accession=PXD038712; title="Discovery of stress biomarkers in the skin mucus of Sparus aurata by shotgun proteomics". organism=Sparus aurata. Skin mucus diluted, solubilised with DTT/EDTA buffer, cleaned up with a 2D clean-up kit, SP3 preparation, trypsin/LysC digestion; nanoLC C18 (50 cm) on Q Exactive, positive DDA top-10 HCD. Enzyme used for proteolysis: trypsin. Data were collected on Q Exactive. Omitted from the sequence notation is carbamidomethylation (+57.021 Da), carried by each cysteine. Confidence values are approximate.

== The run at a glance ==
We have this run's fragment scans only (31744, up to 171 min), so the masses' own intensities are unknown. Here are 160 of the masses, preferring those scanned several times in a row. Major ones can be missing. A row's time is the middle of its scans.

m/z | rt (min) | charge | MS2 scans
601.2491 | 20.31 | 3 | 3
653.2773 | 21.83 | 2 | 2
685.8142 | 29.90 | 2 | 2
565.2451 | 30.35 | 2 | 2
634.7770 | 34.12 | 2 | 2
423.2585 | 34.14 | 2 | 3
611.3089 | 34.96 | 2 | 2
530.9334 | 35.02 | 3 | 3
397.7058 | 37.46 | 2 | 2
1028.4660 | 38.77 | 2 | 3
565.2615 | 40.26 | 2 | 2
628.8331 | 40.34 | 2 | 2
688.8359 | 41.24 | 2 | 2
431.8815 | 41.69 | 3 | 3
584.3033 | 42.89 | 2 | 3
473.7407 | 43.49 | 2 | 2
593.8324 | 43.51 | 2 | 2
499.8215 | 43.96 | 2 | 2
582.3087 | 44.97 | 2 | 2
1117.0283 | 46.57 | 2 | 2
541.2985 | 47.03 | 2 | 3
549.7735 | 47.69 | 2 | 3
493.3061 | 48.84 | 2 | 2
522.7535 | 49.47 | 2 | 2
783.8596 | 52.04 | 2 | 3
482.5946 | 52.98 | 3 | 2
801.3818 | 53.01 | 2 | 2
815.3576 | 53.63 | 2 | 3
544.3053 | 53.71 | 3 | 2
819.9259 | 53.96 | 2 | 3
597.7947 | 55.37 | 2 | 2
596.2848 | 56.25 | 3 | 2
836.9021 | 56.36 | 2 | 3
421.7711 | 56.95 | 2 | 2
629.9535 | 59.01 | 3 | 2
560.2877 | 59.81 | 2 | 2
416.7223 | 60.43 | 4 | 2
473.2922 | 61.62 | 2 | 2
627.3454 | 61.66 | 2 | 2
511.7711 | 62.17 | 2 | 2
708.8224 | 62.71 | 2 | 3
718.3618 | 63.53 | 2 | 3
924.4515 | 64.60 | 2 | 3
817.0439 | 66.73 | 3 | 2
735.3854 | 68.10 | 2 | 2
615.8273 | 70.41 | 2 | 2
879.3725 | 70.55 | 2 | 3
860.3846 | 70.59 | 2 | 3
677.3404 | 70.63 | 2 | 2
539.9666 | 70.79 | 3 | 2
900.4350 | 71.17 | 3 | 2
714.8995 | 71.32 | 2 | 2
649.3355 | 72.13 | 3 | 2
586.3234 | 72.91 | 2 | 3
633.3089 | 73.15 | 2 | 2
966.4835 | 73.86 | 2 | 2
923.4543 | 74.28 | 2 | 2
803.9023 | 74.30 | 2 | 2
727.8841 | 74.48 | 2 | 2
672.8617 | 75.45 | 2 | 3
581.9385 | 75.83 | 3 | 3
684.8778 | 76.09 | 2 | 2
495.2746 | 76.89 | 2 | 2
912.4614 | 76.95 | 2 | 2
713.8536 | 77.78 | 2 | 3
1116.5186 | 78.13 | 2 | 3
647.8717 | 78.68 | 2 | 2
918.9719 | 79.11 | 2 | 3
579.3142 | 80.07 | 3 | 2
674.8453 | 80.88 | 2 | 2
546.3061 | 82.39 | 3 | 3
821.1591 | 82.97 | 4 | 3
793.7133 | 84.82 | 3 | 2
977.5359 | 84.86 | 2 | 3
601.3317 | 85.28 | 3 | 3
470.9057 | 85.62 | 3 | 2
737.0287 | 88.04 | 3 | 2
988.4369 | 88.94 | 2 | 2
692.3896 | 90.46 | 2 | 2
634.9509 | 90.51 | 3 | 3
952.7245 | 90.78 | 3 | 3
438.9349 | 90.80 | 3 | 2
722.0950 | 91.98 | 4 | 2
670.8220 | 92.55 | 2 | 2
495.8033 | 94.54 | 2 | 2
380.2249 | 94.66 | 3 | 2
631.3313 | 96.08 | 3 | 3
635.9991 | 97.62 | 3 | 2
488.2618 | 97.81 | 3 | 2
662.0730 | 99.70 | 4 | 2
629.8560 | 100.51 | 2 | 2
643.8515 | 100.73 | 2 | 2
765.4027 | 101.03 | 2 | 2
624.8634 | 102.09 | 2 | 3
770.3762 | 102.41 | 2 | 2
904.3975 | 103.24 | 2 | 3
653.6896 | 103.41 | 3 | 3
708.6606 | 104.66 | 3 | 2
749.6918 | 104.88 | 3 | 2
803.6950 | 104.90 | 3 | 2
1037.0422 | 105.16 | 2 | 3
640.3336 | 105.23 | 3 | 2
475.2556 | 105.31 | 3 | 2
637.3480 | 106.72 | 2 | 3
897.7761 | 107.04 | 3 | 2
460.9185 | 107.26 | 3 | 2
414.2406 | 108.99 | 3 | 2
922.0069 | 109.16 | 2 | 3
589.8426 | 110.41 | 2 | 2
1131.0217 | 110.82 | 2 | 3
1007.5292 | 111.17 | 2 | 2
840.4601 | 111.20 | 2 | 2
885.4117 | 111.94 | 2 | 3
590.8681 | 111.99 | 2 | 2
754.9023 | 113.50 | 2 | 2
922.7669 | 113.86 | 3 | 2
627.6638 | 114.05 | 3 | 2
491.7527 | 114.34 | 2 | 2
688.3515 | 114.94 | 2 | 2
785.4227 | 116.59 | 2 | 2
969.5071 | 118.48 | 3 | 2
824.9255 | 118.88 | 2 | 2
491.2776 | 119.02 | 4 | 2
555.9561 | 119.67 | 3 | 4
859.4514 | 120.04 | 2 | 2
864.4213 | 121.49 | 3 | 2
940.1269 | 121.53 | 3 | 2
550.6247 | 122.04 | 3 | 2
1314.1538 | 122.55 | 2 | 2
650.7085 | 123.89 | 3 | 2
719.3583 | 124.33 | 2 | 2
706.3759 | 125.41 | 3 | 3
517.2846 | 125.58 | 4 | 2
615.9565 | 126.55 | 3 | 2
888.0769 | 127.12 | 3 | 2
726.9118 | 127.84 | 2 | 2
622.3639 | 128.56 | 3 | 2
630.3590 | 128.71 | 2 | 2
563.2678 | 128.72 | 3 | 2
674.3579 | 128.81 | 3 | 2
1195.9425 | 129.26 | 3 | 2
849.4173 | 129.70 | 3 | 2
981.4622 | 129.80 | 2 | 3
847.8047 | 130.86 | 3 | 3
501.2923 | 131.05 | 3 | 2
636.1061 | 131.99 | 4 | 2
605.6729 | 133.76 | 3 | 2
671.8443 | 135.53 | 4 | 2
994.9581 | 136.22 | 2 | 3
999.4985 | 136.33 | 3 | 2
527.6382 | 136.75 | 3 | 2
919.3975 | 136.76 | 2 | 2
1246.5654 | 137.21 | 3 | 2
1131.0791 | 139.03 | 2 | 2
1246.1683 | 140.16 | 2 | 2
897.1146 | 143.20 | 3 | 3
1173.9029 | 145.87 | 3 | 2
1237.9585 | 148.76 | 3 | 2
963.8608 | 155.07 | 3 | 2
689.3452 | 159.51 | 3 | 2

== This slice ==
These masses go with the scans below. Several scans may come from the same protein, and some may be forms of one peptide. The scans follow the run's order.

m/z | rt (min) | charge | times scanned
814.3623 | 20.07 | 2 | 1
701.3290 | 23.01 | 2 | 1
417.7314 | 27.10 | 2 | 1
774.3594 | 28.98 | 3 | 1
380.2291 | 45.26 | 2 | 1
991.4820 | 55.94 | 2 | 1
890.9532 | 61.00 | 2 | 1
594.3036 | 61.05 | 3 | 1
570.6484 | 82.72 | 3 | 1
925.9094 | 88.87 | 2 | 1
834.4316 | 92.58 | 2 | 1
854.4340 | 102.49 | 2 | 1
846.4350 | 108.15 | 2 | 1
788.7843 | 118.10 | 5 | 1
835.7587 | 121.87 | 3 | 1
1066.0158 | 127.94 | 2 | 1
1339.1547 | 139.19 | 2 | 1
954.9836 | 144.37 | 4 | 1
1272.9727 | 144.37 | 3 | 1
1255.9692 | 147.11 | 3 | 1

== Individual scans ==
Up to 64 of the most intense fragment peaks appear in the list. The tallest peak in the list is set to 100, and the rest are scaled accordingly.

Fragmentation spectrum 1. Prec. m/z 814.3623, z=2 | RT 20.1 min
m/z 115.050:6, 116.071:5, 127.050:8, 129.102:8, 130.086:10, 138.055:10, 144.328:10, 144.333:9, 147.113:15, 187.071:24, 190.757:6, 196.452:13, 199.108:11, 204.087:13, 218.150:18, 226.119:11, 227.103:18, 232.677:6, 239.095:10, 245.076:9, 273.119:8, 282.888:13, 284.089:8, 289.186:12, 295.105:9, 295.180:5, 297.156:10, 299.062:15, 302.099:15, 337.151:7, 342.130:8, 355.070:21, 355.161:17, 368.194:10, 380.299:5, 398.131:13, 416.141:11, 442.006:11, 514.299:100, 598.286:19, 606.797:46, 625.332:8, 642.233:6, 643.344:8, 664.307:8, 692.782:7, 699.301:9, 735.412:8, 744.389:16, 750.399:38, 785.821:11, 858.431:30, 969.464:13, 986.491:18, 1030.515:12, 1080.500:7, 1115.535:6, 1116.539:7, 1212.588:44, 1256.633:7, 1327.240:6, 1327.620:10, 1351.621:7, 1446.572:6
Proposed sequence: GGGEDPEQNTEPQAAK
Posterior probability: 0.99
Could also be: n/a
Labelled peaks:
* 514.30 = y5
* 606.80 = y11^2
* 1212.59 = y11
* 858.43 = y8
* 187.07 = int(GE)
* 598.29 = y11-17^2
* 227.10 = int(PE)
* 986.49 = y9
* 218.15 = y2
* 355.16 = int(PEQ)
* 744.39 = y7
* 302.10 = int(GED)
* 147.11 = y1
* 398.13 = b5-18
* 969.46 = y9-17
* 289.19 = y3
* 226.12 = int(PQ)
* 416.14 = b5
* 199.11 = int(PE-28)
* 368.19 = int(PQAA)
* 1327.62 = y12
* 130.09 = y1-17
* 297.16 = int(PQA)
* 245.08 = int(ED)
* 664.31 = y12^2
* 643.34 = y6
* 342.13 = int(EDP)
* 625.33 = y6-18
* 284.09 = int(GED-18)
* 129.10 = y1-18
* 1116.54 = y10 13C
* 337.15 = int(PEQ-18)
* 642.23 = b7
* 1115.54 = y10
* 115.05 = b2

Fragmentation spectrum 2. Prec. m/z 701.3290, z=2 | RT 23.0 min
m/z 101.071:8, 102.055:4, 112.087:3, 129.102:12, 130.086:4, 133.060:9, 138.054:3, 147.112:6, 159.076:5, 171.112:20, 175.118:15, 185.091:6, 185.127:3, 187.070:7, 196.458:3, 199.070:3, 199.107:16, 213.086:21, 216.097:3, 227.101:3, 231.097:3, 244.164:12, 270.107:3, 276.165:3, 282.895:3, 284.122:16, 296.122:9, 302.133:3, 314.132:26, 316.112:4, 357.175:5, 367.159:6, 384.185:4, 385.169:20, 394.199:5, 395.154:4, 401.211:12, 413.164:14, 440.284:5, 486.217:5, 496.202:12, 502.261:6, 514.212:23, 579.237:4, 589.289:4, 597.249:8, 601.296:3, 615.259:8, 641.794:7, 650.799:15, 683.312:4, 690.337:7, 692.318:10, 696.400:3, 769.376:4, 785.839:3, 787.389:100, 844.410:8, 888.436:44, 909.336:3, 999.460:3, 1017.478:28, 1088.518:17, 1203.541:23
Proposed sequence: TPDAETPTSTPER
Posterior probability: 0.99
Could also be: n/a
Labelled peaks:
* 787.39 = y7
* 888.44 = y8
* 1017.48 = y9
* 314.13 = b3
* 514.21 = b5
* 1203.54 = y11
* 213.09 = int(PD)
* 385.17 = b4
* 171.11 = a2
* 1088.52 = y10
* 199.11 = b2
* 284.12 = int(PDA)
* 650.80 = y12^2
* 175.12 = y1
* 413.16 = int(PDAE)
* 401.21 = y3
* 496.20 = b5-18
* 692.32 = precursor-18^2
* 296.12 = b3-18
* 597.25 = b6-18
* 615.26 = b6
* 187.07 = int(DA)
* 690.34 = y6
* 641.79 = y12-18^2
* 185.09 = int(PD-28)
* 367.16 = b4-18
* 502.26 = y4
* 159.08 = int(DA-28)
* 394.20 = y7^2
* 357.18 = a4
* 486.22 = a5
* 769.38 = y7-18
* 316.11 = int(DAE)
* 589.29 = y5
* 102.06 = E immonium
* 384.19 = y3-17
* 302.13 = int(AET)
* 112.09 = R-17 immonium
* 231.10 = int(ET)
* 999.46 = y9-18
* 227.10 = int(PE)

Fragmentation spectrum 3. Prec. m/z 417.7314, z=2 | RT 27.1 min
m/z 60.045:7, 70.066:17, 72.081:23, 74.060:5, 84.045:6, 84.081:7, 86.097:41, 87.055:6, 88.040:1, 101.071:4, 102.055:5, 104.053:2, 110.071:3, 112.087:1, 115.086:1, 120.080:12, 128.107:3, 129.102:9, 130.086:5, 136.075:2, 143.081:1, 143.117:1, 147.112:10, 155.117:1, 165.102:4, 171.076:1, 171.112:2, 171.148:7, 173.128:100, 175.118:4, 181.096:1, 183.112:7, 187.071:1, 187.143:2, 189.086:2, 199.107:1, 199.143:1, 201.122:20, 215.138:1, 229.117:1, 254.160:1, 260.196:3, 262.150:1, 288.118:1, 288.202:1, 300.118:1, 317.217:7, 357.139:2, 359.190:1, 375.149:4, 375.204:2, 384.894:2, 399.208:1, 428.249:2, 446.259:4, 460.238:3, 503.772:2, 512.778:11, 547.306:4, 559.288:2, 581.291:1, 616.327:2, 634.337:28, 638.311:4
Proposed sequence: SLSTEGLK
Posterior probability: 0.99
Could also be: n/a
Labelled peaks:
* 173.13 = a2
* 86.10 = L/I immonium
* 634.34 = y6
* 201.12 = b2
* 147.11 = y1
* 129.10 = y1-18
* 60.05 = a1
* 84.08 = K-17 immonium
* 317.22 = y3
* 183.11 = b2-18
* 84.05 = E-18 immonium
* 74.06 = T immonium
* 102.06 = E immonium
* 130.09 = y1-17
* 375.15 = int(STEG)
* 446.26 = y4
* 547.31 = y5
* 260.20 = y2
* 171.11 = int(GL)
* 189.09 = int(ST)
* 428.25 = y4-18
* 616.33 = y6-18
* 187.07 = int(EG)
* 171.08 = int(ST-18)
* 288.12 = int(TEG)
* 143.12 = int(GL-28)

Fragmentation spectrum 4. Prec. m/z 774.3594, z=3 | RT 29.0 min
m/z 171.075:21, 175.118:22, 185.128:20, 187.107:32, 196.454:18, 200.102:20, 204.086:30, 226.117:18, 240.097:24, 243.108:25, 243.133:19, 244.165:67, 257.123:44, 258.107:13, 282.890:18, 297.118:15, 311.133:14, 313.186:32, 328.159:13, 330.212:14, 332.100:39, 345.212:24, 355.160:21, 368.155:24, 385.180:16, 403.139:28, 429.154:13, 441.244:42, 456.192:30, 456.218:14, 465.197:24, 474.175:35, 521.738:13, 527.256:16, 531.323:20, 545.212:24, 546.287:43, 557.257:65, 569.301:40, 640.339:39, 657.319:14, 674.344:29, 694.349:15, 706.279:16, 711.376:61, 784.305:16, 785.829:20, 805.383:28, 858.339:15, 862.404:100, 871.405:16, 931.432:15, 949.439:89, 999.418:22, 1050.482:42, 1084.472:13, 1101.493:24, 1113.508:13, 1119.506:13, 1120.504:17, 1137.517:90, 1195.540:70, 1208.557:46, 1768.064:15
Proposed sequence: LAQQQAACGNAASTSGMQSNTPK
Posterior probability: 0.99
Could also be: n/a
Labelled peaks:
* 862.40 = y8
* 1137.52 = y11
* 949.44 = y9
* 244.17 = y2
* 711.38 = b7
* 1208.56 = y12
* 257.12 = int(QQ)
* 546.29 = y5
* 441.24 = b4
* 1050.48 = y10
* 569.30 = b5
* 332.10 = int(CGN)
* 640.34 = b6
* 313.19 = b3
* 674.34 = y6
* 403.14 = int(ACGN)
* 805.38 = y7
* 243.11 = int(GNA)
* 345.21 = y3
* 185.13 = b2
* 200.10 = int(AQ)
* 1120.50 = y11-18 13C
* 871.41 = b8
* 385.18 = int(QQQ)
* 931.43 = y9-18
* 694.35 = b7-17
* 657.32 = y6-17
* 456.22 = int(AQQQ)
* 1119.51 = y11-18
* 328.16 = int(AQQ)
* 1113.51 = b11
Looks chimeric with: GPAEPVSACSSCVTK/2 at m/z 775.35, with b3 226.12, b4 355.16, y9 999.42, y11 1195.54

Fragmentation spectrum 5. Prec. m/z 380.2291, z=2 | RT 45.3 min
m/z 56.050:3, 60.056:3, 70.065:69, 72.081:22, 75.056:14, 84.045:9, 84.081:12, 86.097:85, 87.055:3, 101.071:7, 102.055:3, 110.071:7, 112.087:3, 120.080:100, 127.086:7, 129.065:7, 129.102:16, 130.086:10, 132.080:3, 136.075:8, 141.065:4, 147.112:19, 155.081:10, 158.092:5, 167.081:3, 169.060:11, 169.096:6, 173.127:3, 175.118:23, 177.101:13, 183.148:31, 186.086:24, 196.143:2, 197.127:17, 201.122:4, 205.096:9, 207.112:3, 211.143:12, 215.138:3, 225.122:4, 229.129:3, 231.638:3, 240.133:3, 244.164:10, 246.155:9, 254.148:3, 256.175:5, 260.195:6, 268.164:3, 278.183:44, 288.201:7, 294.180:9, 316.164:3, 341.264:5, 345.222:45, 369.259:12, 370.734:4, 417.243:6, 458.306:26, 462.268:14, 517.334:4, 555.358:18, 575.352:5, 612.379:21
Proposed sequence: FGPIVAR
Posterior probability: 0.99
Could also be: n/a
Labelled peaks:
* 120.08 = F immonium
* 86.10 = L/I immonium
* 70.07 = P immonium
* 345.22 = y3
* 278.18 = y5^2
* 183.15 = int(PI-28)
* 458.31 = y4
* 175.12 = y1
* 72.08 = V immonium
* 612.38 = y6
* 555.36 = y5
* 177.10 = a2
* 211.14 = int(PI)
* 155.08 = int(GP)
* 205.10 = b2
* 246.16 = y2
* 127.09 = int(GP-28)
* 158.09 = y1-17
* 112.09 = R-17 immonium
* 268.16 = int(GPI)
* 229.13 = y2-17

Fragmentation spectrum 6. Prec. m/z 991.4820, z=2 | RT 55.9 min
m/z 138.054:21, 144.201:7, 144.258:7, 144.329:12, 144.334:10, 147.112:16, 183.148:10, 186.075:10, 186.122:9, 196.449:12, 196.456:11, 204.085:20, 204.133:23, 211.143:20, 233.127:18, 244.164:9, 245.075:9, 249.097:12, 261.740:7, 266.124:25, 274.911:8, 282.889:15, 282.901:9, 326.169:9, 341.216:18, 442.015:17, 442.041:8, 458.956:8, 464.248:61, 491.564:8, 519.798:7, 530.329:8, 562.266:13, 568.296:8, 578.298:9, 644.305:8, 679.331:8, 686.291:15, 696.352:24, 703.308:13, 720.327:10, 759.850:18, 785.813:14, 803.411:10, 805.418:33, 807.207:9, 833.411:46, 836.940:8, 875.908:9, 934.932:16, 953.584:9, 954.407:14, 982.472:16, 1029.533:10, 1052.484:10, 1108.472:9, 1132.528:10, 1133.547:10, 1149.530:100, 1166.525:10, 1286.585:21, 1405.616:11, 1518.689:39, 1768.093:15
Proposed sequence: LPIDEQHPVGGCTNPYGK
Posterior probability: 0.90
Could also be: n/a
Labelled peaks:
* 1149.53 = y11
* 464.25 = y4
* 833.41 = b7
* 1518.69 = b14
* 805.42 = a7
* 266.12 = int(QH)
* 696.35 = b6
* 204.13 = y2
* 1286.59 = y12
* 211.14 = b2
* 759.85 = b14^2
* 982.47 = precursor-18^2
* 147.11 = y1
* 934.93 = y17^2
* 1029.53 = b9
* 1052.48 = y10
* 183.15 = a2
* 720.33 = int(PIDEQH)
* 245.08 = int(DE)
* 326.17 = int(PID)
* 186.12 = y2-18
* 578.30 = y5
* 679.33 = y6
* 568.30 = b5

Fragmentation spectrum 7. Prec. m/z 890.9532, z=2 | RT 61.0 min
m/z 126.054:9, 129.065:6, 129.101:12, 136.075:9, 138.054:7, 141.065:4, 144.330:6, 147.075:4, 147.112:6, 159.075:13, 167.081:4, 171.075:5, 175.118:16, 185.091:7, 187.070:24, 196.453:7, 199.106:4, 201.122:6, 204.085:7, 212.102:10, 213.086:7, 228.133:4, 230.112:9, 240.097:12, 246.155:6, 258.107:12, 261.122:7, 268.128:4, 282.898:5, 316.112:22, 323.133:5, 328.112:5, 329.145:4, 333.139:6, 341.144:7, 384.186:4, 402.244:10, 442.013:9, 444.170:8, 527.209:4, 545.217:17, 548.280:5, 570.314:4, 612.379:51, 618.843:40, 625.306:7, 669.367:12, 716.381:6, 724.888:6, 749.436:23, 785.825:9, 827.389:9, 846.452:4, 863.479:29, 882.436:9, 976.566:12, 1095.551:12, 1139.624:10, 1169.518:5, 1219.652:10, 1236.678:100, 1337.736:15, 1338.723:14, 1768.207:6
Proposed sequence: DAEQTPYINHPIGVAR
Posterior probability: 0.99
Could also be: n/a
Labelled peaks:
* 1236.68 = y11
* 612.38 = y6
* 618.84 = y11^2
* 863.48 = y8
* 187.07 = b2
* 749.44 = y7
* 316.11 = b3
* 545.22 = b5
* 175.12 = y1
* 1337.74 = y12
* 159.08 = a2
* 258.11 = int(EQ)
* 976.57 = y9
* 240.10 = int(EQ-18)
* 669.37 = y12^2
* 1139.62 = y10
* 1219.65 = y11-17
* 402.24 = y4
* 212.10 = int(QT-18)
* 230.11 = int(QT)
* 882.44 = precursor-17^2
* 136.08 = Y immonium
* 444.17 = b4
* 625.31 = int(PYINH)
* 261.12 = int(PY)
* 246.16 = y2
* 724.89 = y13-17^2
* 1169.52 = b10
* 527.21 = b5-18
* 570.31 = y10^2
* 329.15 = int(AEQ)
* 199.11 = int(TP)
* 846.45 = y8-17
* 228.13 = int(IN)

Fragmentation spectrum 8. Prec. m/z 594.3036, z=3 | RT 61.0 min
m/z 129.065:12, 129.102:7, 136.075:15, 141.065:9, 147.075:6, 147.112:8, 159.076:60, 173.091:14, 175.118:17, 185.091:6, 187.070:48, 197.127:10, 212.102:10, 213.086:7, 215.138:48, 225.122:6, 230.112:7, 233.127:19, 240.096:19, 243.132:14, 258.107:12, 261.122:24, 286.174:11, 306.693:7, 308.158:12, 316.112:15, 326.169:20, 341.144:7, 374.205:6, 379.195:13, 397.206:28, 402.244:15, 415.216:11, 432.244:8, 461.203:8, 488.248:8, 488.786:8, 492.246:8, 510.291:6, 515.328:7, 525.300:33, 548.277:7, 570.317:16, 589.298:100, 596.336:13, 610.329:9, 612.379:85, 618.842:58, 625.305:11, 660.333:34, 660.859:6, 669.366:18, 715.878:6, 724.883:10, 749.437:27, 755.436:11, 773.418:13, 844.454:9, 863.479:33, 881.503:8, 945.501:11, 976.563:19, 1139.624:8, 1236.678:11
The same neutral mass as scan 7, in a different charge state and at about the same time. Recurring here: that scan's y7, y8, y9, y10, y10^2, y11, y11^2 and y12^2.
Proposed sequence: DAEQTPYINHPIGVAR
Posterior probability: 0.99
Could also be: n/a
Labelled peaks:
* 612.38 = y6
* 159.08 = a2
* 618.84 = y11^2
* 187.07 = b2
* 863.48 = y8
* 749.44 = y7
* 261.12 = int(PY)
* 240.10 = int(EQ-18)
* 233.13 = int(PY-28)
* 976.56 = y9
* 669.37 = y12^2
* 175.12 = y1
* 570.32 = y10^2
* 136.08 = Y immonium
* 402.24 = y4
* 316.11 = b3
* 258.11 = int(EQ)
* 1236.68 = y11
* 625.31 = int(PYINH)
* 212.10 = int(QT-18)
* 724.88 = y13-17^2
* 610.33 = y11-17^2
* 488.79 = y9^2
* 488.25 = int(PYIN)
* 432.24 = y8^2
* 1139.62 = y10
* 230.11 = int(QT)
* 515.33 = y5
* 306.69 = y6^2
* 660.86 = y12-17^2
* 374.21 = int(PYI)
Looks chimeric with: EITALAPPTM[+15.9949]K/2 at m/z 594.32, with y1 147.11, b2 243.13, b4 415.22, y4 492.25, y5 589.30, y6 660.33, y7 773.42, y8 844.45, y9 945.50

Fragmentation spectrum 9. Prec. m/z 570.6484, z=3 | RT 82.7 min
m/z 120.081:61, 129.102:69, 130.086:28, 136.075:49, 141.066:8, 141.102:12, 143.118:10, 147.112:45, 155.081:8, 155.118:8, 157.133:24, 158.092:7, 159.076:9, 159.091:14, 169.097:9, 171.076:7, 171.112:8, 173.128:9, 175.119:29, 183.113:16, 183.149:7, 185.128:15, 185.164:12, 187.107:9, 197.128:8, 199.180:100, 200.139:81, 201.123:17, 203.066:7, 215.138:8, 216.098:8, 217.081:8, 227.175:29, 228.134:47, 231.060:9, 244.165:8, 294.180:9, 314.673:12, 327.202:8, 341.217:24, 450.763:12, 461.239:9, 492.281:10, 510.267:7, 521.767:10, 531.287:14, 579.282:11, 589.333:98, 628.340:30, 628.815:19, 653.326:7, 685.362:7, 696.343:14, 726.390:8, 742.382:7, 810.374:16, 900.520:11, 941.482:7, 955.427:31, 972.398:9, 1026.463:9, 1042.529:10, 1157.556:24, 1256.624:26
Proposed sequence: IINIVDTNTHPPTFK
Posterior probability: 0.99
Could also be: n/a
Labelled peaks:
* 199.18 = a2
* 589.33 = y5
* 200.14 = int(IN-28)
* 129.10 = y1-18
* 120.08 = F immonium
* 228.13 = int(IN)
* 147.11 = y1
* 227.18 = b2
* 130.09 = y1-17
* 1256.62 = y11
* 1157.56 = y10
* 341.22 = b3
* 628.82 = y11^2
* 579.28 = y10^2
* 521.77 = y9^2
* 1042.53 = y9
* 492.28 = y4
* 294.18 = y2
* 217.08 = int(DT)
* 216.10 = int(TN)
* 327.20 = int(NIV)
* 726.39 = y6
* 941.48 = y8
* 742.38 = y13^2
* 685.36 = y12^2

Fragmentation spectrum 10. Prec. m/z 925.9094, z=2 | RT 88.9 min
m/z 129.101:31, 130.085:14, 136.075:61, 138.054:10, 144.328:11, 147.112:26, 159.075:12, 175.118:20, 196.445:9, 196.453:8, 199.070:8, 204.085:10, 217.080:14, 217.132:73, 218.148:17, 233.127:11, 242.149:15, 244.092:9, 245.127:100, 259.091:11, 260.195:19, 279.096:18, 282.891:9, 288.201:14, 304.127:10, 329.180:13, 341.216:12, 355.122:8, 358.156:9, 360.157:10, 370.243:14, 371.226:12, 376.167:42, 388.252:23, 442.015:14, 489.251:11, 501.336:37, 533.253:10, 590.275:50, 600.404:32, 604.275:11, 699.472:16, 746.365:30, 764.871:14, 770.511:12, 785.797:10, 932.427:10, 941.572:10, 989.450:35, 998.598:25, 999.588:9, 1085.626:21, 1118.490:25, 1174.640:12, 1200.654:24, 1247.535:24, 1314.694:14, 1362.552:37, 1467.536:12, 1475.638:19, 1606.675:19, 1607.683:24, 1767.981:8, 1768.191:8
Proposed sequence: PFMLDEEGGEGVGGEEAK
Posterior probability: 0.90
Could also be: n/a
Labelled peaks:
* 245.13 = b2
* 217.13 = a2
* 590.28 = y6
* 376.17 = b3
* 1362.55 = y14
* 989.45 = y11
* 129.10 = y1-18
* 746.37 = y8
* 147.11 = y1
* 1118.49 = y12
* 1607.68 = y16 13C
* 1247.54 = y13
* 1475.64 = y15
* 1606.68 = y16
* 218.15 = y2
* 130.09 = y1-17
* 329.18 = y3-18
* 259.09 = int(EE)
* 604.28 = b5
* 489.25 = b4
* 533.25 = y5
* 932.43 = y10
* 360.16 = int(MLD)
* 244.09 = int(EGG)
* 358.16 = b3-18
Looks chimeric with: ASYDTNDSGGNAVVLQLK/2 at m/z 926.46, with b2 159.08, y2 260.20, y3 388.25, y4 501.34, y5 600.40, y6 699.47, y7 770.51, y9 941.57, y10 998.60, y11 1085.63, y12 1200.65, y13 1314.69

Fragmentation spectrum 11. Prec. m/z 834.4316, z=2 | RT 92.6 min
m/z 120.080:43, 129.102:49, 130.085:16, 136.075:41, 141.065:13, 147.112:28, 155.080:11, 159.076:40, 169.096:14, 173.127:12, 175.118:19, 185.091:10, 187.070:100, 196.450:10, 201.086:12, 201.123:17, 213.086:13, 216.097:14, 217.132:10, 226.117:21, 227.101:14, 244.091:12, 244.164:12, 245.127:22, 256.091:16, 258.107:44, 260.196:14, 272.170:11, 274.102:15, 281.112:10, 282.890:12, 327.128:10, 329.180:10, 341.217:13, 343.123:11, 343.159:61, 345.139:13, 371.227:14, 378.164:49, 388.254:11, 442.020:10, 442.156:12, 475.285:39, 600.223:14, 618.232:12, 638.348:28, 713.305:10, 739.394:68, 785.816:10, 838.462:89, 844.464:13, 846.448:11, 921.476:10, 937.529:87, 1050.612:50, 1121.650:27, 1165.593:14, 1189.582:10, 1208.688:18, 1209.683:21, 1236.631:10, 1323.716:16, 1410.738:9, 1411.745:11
Proposed sequence: GEASDSALVVTYSQLK
Posterior probability: 0.99
Could also be: n/a
Labelled peaks:
* 187.07 = b2
* 838.46 = y7
* 937.53 = y8
* 739.39 = y6
* 1050.61 = y9
* 129.10 = y1-18
* 258.11 = b3
* 136.08 = Y immonium
* 159.08 = a2
* 475.29 = y4
* 638.35 = y5
* 147.11 = y1
* 1121.65 = y10
* 1209.68 = y11 13C
* 1208.69 = y11
* 201.12 = int(VT)
* 1323.72 = y12
* 256.09 = int(ASD-18)
* 130.09 = y1-17
* 274.10 = int(ASD)
* 216.10 = int(SQ)
* 600.22 = b7-18
* 371.23 = y3-17
* 260.20 = y2
* 345.14 = b4
* 173.13 = int(VT-28)
* 201.09 = int(EA)
* 442.16 = b5-18
* 618.23 = b7
* 1411.75 = y13 13C
* 388.25 = y3
* 327.13 = b4-18
* 329.18 = int(SQL)
* 713.31 = b8-18
* 1410.74 = y13

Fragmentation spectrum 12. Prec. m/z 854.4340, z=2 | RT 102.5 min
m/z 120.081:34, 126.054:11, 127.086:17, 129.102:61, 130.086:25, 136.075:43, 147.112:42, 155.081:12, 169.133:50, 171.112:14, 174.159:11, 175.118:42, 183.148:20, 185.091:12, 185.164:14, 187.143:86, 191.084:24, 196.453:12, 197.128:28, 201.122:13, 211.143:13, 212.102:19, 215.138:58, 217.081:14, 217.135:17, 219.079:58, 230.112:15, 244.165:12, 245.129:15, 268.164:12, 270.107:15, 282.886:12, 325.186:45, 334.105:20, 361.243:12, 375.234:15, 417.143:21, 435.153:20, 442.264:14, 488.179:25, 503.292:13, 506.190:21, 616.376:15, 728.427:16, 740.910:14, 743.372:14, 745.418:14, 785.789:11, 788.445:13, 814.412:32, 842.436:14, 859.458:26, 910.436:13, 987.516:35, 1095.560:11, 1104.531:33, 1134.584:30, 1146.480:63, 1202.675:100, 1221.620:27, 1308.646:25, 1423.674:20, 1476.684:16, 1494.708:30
Proposed sequence: M[+15.9949]ADTAPFAVQAEVTLK
Posterior probability: 0.90
Could also be: n/a
Labelled peaks:
* 1202.68 = y11
* 129.10 = y1-18
* 219.08 = b2
* 147.11 = y1
* 120.08 = F immonium
* 488.18 = b5-18
* 130.09 = y1-17
* 191.08 = a2
* 417.14 = b4-18
* 506.19 = b5
* 435.15 = b4
* 334.11 = b3
* 270.11 = b3-64
* 788.45 = y7
* 155.08 = b2-64
* 361.24 = y3
Looks chimeric with: TLADSSFQNEIQSIR/2 at m/z 854.93, with y1 175.12, b2 215.14, y3 375.23, y4 503.29, y5 616.38, y6 745.42, y7 859.46, y8 987.52, y9 1134.58, y10 1221.62, y11 1308.65, y12 1423.67, y13 1494.71

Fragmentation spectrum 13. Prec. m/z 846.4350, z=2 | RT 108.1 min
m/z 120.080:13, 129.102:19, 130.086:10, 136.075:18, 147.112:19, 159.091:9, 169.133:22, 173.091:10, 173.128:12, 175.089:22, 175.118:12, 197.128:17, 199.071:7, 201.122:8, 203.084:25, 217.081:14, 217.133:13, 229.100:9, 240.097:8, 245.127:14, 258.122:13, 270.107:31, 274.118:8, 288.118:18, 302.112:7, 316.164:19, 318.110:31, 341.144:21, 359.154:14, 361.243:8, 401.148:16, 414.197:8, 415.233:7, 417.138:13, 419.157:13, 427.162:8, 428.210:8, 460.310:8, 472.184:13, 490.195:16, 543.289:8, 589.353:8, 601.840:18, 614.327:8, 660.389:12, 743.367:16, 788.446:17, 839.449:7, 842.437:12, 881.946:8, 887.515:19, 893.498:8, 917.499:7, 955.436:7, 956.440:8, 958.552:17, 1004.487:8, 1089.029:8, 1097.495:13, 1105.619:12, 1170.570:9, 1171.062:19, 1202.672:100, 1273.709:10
Relative to scan 12, this peptide measures about 16.00 Da lighter. Shared peaks include scan 12's y1, y3, y7 and y11. Shifted by that mass: that scan's b2 to 203.08, b3 to 318.11, b4 to 419.16, b5 to 490.20.
Proposed sequence: MADTAPFAVQAEVTLK
Posterior probability: 0.99
Could also be: n/a
Labelled peaks:
* 1202.67 = y11
* 270.11 = int(ADT-18)
* 318.11 = b3
* 203.08 = b2
* 175.09 = a2
* 887.52 = y8
* 129.10 = y1-18
* 316.16 = int(APF)
* 147.11 = y1
* 601.84 = y11^2
* 288.12 = int(ADT)
* 958.55 = y9
* 788.45 = y7
* 490.20 = b5
* 401.15 = b4-18
* 217.08 = int(DT)
* 359.15 = int(ADTA)
* 245.13 = int(PF)
* 419.16 = b4
* 120.08 = F immonium
* 217.13 = int(PF-28)
* 472.18 = b5-18
* 660.39 = y6
* 173.13 = int(VT-28)
* 1105.62 = y10
* 1273.71 = y12
* 173.09 = int(TA)
* 130.09 = y1-17
* 589.35 = y5
* 543.29 = int(PFAVQ)
* 361.24 = y3
* 428.21 = int(VQAE)
* 614.33 = int(PFAVQA)
* 460.31 = y4
* 201.12 = int(VT)
* 199.07 = int(DT-18)
* 415.23 = int(PFAV)

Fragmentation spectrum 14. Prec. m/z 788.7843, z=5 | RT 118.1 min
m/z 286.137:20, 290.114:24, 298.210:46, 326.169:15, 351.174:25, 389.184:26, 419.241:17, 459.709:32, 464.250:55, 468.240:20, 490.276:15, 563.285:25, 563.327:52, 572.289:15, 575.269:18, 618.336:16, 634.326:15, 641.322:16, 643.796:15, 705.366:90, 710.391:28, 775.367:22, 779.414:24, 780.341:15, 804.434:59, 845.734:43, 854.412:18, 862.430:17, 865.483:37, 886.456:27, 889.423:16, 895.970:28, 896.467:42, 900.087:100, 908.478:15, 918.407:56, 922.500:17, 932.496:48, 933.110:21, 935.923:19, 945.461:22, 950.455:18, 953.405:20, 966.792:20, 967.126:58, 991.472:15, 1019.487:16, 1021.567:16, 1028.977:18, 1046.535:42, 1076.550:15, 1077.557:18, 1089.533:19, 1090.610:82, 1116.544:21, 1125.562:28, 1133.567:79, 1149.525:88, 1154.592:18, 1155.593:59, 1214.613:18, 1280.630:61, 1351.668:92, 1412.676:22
Proposed sequence: VHNLVFSSSATVYGDPQRLPIDEQHPVGGCTNPYGK
Posterior probability: 0.90
Could also be: n/a
Labelled peaks:
* 900.09 = y24^3
* 1149.53 = y11
* 967.13 = y26^3 13C
* 464.25 = y4
* 563.33 = b5
* 845.73 = y23^3
* 1125.56 = b11-18
* 710.39 = b6
* 351.17 = b3
* 563.29 = b11-18^2
* 779.41 = b7-18
* 933.11 = y25^3
* 966.79 = y26^3
* 953.41 = y9
* 575.27 = y11^2
* 1019.49 = y28^3
* 991.47 = y18^2
* 1076.55 = b20-17^2
* 326.17 = int(PID)
* 572.29 = b11^2
* 643.80 = y12^2

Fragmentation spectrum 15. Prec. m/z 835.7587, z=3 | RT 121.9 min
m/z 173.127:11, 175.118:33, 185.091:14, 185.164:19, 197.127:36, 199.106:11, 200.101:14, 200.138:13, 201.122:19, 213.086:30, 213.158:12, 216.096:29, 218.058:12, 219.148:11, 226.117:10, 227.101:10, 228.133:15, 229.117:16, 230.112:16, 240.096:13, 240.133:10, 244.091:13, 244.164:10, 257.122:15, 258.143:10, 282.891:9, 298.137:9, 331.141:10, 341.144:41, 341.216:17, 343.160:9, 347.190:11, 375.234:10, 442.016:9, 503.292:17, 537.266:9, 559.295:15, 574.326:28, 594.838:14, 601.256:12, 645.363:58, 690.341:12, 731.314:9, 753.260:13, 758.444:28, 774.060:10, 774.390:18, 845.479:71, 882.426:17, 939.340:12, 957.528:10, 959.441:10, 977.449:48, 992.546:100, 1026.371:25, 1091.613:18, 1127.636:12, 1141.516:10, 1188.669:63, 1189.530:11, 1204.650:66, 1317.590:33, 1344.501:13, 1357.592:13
Proposed sequence: VFKEDATADPDQPVFSLAAQVTR
Posterior probability: 0.99
Could also be: n/a
Labelled peaks:
* 992.55 = y9
* 845.48 = y8
* 1188.67 = y11
* 645.36 = y6
* 977.45 = b9
* 341.14 = int(PDQ)
* 197.13 = int(PV)
* 175.12 = y1
* 1317.59 = b12
* 213.09 = int(DP)
* 216.10 = int(DQ-28)
* 758.44 = y7
* 574.33 = y5
* 201.12 = int(SL)
* 1091.61 = y10
* 503.29 = y4
* 228.13 = int(QV)
* 594.84 = y11^2
* 185.09 = int(DP-28)
* 200.10 = int(AQ)
* 200.14 = int(QV-28)
* 244.09 = int(DQ)
* 690.34 = b6
* 173.13 = int(SL-28)
* 1189.53 = b11
* 219.15 = a2
* 226.12 = int(QP)
* 240.13 = int(KE-18)
* 258.14 = int(KE)
* 375.23 = b3
* 959.44 = b9-18
* 537.27 = int(PDQPV)

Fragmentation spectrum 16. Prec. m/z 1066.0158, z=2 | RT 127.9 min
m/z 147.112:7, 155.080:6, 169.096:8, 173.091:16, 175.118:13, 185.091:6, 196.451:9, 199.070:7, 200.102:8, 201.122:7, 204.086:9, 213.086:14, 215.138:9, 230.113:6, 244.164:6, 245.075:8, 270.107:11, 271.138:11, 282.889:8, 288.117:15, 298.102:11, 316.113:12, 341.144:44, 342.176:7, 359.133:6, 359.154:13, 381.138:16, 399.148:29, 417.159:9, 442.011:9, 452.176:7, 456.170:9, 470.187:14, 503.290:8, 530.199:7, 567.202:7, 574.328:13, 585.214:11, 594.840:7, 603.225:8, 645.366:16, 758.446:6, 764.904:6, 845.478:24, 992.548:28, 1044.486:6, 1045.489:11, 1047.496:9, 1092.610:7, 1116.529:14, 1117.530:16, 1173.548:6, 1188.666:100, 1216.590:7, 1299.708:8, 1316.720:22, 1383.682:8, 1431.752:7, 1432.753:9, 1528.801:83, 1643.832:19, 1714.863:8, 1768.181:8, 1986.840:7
Compared with scan 15, this peptide measures about 374.24 Da lighter. Recurring here: scan 15's y4, y5, y6, y7, y8, y9, y11 and y11^2. Shifted by that mass: scan 15's b6 to 316.11 (b3 here), b9 to 603.23 (b6 here).
Proposed sequence: EDATADPDQPVFSLAAQVTR
Posterior probability: 0.99
Could also be: n/a
Labelled peaks:
* 1188.67 = y11
* 1528.80 = y14
* 341.14 = int(PDQ)
* 399.15 = b4-18
* 992.55 = y9
* 845.48 = y8
* 1316.72 = y12
* 1643.83 = y15
* 645.37 = y6
* 173.09 = int(AT)
* 288.12 = a3
* 213.09 = int(DP)
* 470.19 = b5-18
* 359.15 = int(DATA)
* 175.12 = y1
* 574.33 = y5
* 316.11 = b3
* 298.10 = b3-18
* 585.21 = b6-18
* 271.14 = int(AAQ)
* 456.17 = int(DPDQ)
* 1432.75 = y13 13C
* 417.16 = b4
* 200.10 = int(AQ)
* 603.23 = b6
* 245.08 = b2
* 1299.71 = y12-17
* 503.29 = y4
* 1714.86 = y16
* 1431.75 = y13
* 201.12 = int(SL)
* 594.84 = y11^2
* 155.08 = int(AT-18)
* 185.09 = int(DP-28)
* 758.45 = y7
* 764.90 = y14^2

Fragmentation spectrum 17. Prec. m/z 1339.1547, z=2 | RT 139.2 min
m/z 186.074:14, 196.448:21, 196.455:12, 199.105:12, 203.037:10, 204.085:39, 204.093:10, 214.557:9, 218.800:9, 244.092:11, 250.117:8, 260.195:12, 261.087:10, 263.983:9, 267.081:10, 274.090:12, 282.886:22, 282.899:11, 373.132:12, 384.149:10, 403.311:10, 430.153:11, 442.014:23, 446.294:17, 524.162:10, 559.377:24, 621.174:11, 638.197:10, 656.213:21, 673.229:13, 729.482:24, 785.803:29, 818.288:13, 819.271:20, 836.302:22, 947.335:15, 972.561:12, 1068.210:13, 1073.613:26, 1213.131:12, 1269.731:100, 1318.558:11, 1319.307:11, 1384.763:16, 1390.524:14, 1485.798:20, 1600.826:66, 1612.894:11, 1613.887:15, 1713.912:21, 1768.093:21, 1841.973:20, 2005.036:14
Proposed sequence: GNEEENYQIDTDPVTNEGILSVIK
Posterior probability: 0.90
Could also be: n/a
Labelled peaks:
* 1269.73 = y12
* 1600.83 = y15
* 1073.61 = y10
* 729.48 = y7
* 559.38 = y5
* 836.30 = b7
* 1713.91 = y16
* 656.21 = b6-17
* 1485.80 = y14
* 1841.97 = y17
* 819.27 = b7-17
* 446.29 = y4
* 1384.76 = y13
* 947.34 = b8-17
* 2005.04 = y18
* 1390.52 = b12-18
* 818.29 = b7-18
* 972.56 = y9
* 260.20 = y2
* 373.13 = int(NEE)
* 430.15 = b4
* 244.09 = int(NE)

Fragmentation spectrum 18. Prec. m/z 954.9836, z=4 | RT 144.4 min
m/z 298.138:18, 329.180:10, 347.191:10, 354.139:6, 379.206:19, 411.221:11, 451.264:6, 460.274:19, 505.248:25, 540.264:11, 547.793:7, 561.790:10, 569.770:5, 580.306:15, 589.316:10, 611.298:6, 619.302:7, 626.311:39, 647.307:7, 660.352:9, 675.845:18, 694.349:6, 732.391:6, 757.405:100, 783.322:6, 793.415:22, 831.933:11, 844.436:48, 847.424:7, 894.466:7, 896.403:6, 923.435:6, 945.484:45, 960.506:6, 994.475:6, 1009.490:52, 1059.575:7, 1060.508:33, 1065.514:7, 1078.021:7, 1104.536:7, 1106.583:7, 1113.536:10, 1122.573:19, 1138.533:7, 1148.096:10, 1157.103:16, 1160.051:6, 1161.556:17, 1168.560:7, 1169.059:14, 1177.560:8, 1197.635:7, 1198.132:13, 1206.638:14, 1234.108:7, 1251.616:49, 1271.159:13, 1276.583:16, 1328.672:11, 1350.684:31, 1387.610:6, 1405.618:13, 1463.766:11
Proposed sequence: ILSHEGGVTDIEVLQAALLHDTVEDTDTSPAELEAK
Posterior probability: 0.99
Could also be: n/a
Labelled peaks:
* 757.41 = y7
* 1009.49 = b10
* 1251.62 = b12
* 844.44 = y8
* 945.48 = y9
* 626.31 = b12^2
* 1060.51 = y10
* 1350.68 = b13
* 505.25 = b10^2
* 793.42 = b8
* 1122.57 = b11
* 460.27 = y4
* 379.21 = y7^2
* 298.14 = int(PAE)
* 675.85 = b13^2
* 1161.56 = y11
* 1276.58 = y12
* 1157.10 = b22^2
* 580.31 = b5
* 1169.06 = y22-17^2
* 1206.64 = b23^2
* 1271.16 = b24^2
* 1405.62 = y13
* 1198.13 = b23-17^2
* 540.26 = int(PAELE)
* 831.93 = b16^2
* 1463.77 = b14
* 1328.67 = b25^2
* 411.22 = int(PAEL)
* 1148.10 = b22-18^2
* 329.18 = y3-18
* 561.79 = b11^2
* 1113.54 = y21^2
* 347.19 = y3
* 589.32 = y5
* 660.35 = y6
* 1177.56 = y22^2
* 1168.56 = y33^3
* 1197.64 = b23-18^2
* 1104.54 = y21-18^2
* 1106.58 = b21^2
* 1078.02 = y20^2
* 894.47 = b9
* 1234.11 = y23^2
* 611.30 = int(PAELEA)
* 694.35 = b7
* 451.26 = b4
* 354.14 = int(SHE)
* 1387.61 = y13-18
* 732.39 = b14^2

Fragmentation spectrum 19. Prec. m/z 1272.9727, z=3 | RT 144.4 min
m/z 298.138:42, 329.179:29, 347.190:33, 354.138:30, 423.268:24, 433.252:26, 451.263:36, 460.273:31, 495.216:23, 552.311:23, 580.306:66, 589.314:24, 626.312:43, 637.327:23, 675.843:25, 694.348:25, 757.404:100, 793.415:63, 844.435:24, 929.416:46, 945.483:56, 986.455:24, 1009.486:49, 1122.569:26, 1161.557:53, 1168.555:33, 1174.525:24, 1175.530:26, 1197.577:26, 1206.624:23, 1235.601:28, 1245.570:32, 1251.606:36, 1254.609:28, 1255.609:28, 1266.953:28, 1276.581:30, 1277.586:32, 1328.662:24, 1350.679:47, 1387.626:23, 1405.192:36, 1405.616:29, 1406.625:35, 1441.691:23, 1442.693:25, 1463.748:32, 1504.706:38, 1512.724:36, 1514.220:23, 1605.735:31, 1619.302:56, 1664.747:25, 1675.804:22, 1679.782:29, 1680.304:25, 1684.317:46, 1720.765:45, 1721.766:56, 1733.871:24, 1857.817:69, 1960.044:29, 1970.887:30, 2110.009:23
Same neutral mass as scan 18, at another charge and at about the same time. Shared peaks include that scan's y4, y5, y7, y8, y9, y11, y12 and y13.
Proposed sequence: ILSHEGGVTDIEVLQAALLHDTVEDTDTSPAELEAK
Posterior probability: 0.99
Could also be: n/a
Labelled peaks:
* 757.40 = y7
* 1857.82 = y17
* 580.31 = b5
* 793.42 = b8
* 1619.30 = y31^2
* 1721.77 = y16 13C
* 945.48 = y9
* 1161.56 = y11
* 1009.49 = b10
* 1350.68 = b13
* 929.42 = y17^2
* 1720.77 = y16
* 626.31 = b12^2
* 298.14 = int(PAE)
* 1504.71 = y14
* 1251.61 = b12
* 1512.72 = y28^2
* 451.26 = b4
* 1406.63 = y13 13C
* 1168.56 = y22-18^2
* 347.19 = y3
* 1463.75 = b14
* 1277.59 = y12 13C
* 1605.74 = y15
* 460.27 = y4
* 354.14 = int(SHE)
* 1970.89 = y18
* 1276.58 = y12
* 329.18 = y3-18
* 1960.04 = b19
* 1405.62 = y13
* 1266.95 = precursor-18^3
* 1122.57 = b11
* 1197.58 = y34^3
* 433.25 = b4-18
* 675.84 = b13^2
* 694.35 = b7
* 1328.66 = b25^2
* 844.44 = y8
* 589.31 = y5
* 423.27 = a4
* 552.31 = a5
* 1206.62 = b23^2
* 637.33 = b6
* 1387.63 = y13-18

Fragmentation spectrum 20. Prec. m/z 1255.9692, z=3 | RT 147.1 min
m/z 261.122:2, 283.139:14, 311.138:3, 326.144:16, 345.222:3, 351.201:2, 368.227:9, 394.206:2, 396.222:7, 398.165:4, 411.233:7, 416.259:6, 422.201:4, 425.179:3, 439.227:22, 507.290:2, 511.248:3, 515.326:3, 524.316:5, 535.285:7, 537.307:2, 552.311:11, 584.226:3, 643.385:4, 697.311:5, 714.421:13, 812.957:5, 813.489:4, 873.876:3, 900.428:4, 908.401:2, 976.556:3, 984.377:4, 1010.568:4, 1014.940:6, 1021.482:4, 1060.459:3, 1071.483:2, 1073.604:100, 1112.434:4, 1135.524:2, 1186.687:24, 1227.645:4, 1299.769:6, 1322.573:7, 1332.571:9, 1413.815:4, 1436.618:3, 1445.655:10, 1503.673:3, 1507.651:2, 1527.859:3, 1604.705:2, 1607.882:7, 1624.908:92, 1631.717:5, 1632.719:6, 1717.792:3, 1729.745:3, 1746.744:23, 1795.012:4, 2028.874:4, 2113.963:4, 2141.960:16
Proposed sequence: YFNPIGAHCSGQIGEDPQGIPNNLLPYVAQVAIGR
Posterior probability: 0.99
Could also be: n/a
Labelled peaks:
* 1073.60 = y10
* 1624.91 = y15
* 1186.69 = y11
* 1746.74 = b16
* 439.23 = int(IPNN)
* 326.14 = int(PNN)
* 2141.96 = b20
* 283.14 = a2
* 714.42 = y7
* 552.31 = int(PNNLL)
* 1445.66 = b13
* 1332.57 = b12
* 396.22 = int(PQGI)
* 1607.88 = y15-17
* 416.26 = y4
* 1299.77 = y12
* 1632.72 = b15 13C
* 1014.94 = b19^2
* 812.96 = y15^2
* 1631.72 = b15
* 813.49 = y8
* 1795.01 = y17
* 398.17 = int(DPQG)
* 643.39 = y6
* 2113.96 = a20
* 2028.87 = b19
* 1010.57 = y19^2
* 900.43 = b8
* 1413.82 = y13
* 311.14 = b2
* 425.18 = b3
* 1060.46 = b9
* 345.22 = y3
* 976.56 = y9
* 1527.86 = y14
* 873.88 = b16^2
* 515.33 = y5
* 1071.48 = b20^2
* 261.12 = int(PY)
* 537.31 = y10^2

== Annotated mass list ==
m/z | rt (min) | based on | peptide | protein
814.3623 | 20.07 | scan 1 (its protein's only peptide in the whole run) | GGGEDPEQNTEPQAAK | BRAP (rests on one peptide)
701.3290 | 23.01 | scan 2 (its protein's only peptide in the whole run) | TPDAETPTSTPER | FMN1 (rests on one peptide)
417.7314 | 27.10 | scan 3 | SLSTEGLK | CBR1
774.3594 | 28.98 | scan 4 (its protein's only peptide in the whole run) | LAQQQAACGNAASTSGMQSNTPK | TBL1X (rests on one peptide)
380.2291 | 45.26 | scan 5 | FGPIVAR | HDDC3
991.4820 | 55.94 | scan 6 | LPIDEQHPVGGCTNPYGK | GALE
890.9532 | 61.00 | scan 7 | DAEQTPYINHPIGVAR | HDDC3
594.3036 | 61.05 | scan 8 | DAEQTPYINHPIGVAR | HDDC3
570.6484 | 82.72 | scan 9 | IINIVDTNTHPPTFK | Cadherin 26, tandem duplicate 1 (A0A671W4A9)
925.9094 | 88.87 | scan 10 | PFMLDEEGGEGVGGEEAK | -
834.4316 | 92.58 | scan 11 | GEASDSALVVTYSQLK | si:ch211-161h7.8
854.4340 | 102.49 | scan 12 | M[+15.9949]ADTAPFAVQAEVTLK | CBR1
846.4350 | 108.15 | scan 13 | MADTAPFAVQAEVTLK | CBR1
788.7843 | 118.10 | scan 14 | VHNLVFSSSATVYGDPQRLPIDEQHPVGGCTNPYGK | GALE
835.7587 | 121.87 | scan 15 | VFKEDATADPDQPVFSLAAQVTR | CIAO1
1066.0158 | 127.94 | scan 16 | EDATADPDQPVFSLAAQVTR | CIAO1
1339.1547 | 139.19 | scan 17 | GNEEENYQIDTDPVTNEGILSVIK | Cadherin 26, tandem duplicate 1 (A0A671W4A9)
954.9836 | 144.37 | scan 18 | ILSHEGGVTDIEVLQAALLHDTVEDTDTSPAELEAK | HDDC3
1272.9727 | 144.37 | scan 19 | ILSHEGGVTDIEVLQAALLHDTVEDTDTSPAELEAK | HDDC3
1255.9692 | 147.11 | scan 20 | YFNPIGAHCSGQIGEDPQGIPNNLLPYVAQVAIGR | GALE

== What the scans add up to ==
- Scans 3, 12 and 13: 2 peptides of carbonyl reductase (NADPH) (CBR1, A0A671WT62). These scans cover residues 47-54 and 95-110 of its 275 residues.
- Scans 5, 7, 8, 18 and 19: 3 peptides of Guanosine-3',5'-bis(diphosphate) 3'-pyrophosphohydrolase MESH1 (HDDC3, A0A671U510). These scans cover residues 26-84 of its 179 residues.
- Scans 6, 14 and 20: 3 peptides of UDP-glucose 4-epimerase (GALE, A0A671YU19). These scans cover residues 124-159 and 185-219 of its 363 residues.
- Scans 9 and 17: 2 peptides of Cadherin 26, tandem duplicate 1 (A0A671W4A9). These scans cover residues 255-269 and 307-330 of its 641 residues.
- Scans 15 and 16: 2 peptides of Probable cytosolic iron-sulfur protein assembly protein CIAO1 (CIAO1, A0A671XZ00). These scans cover residues 272-294 of its 331 residues.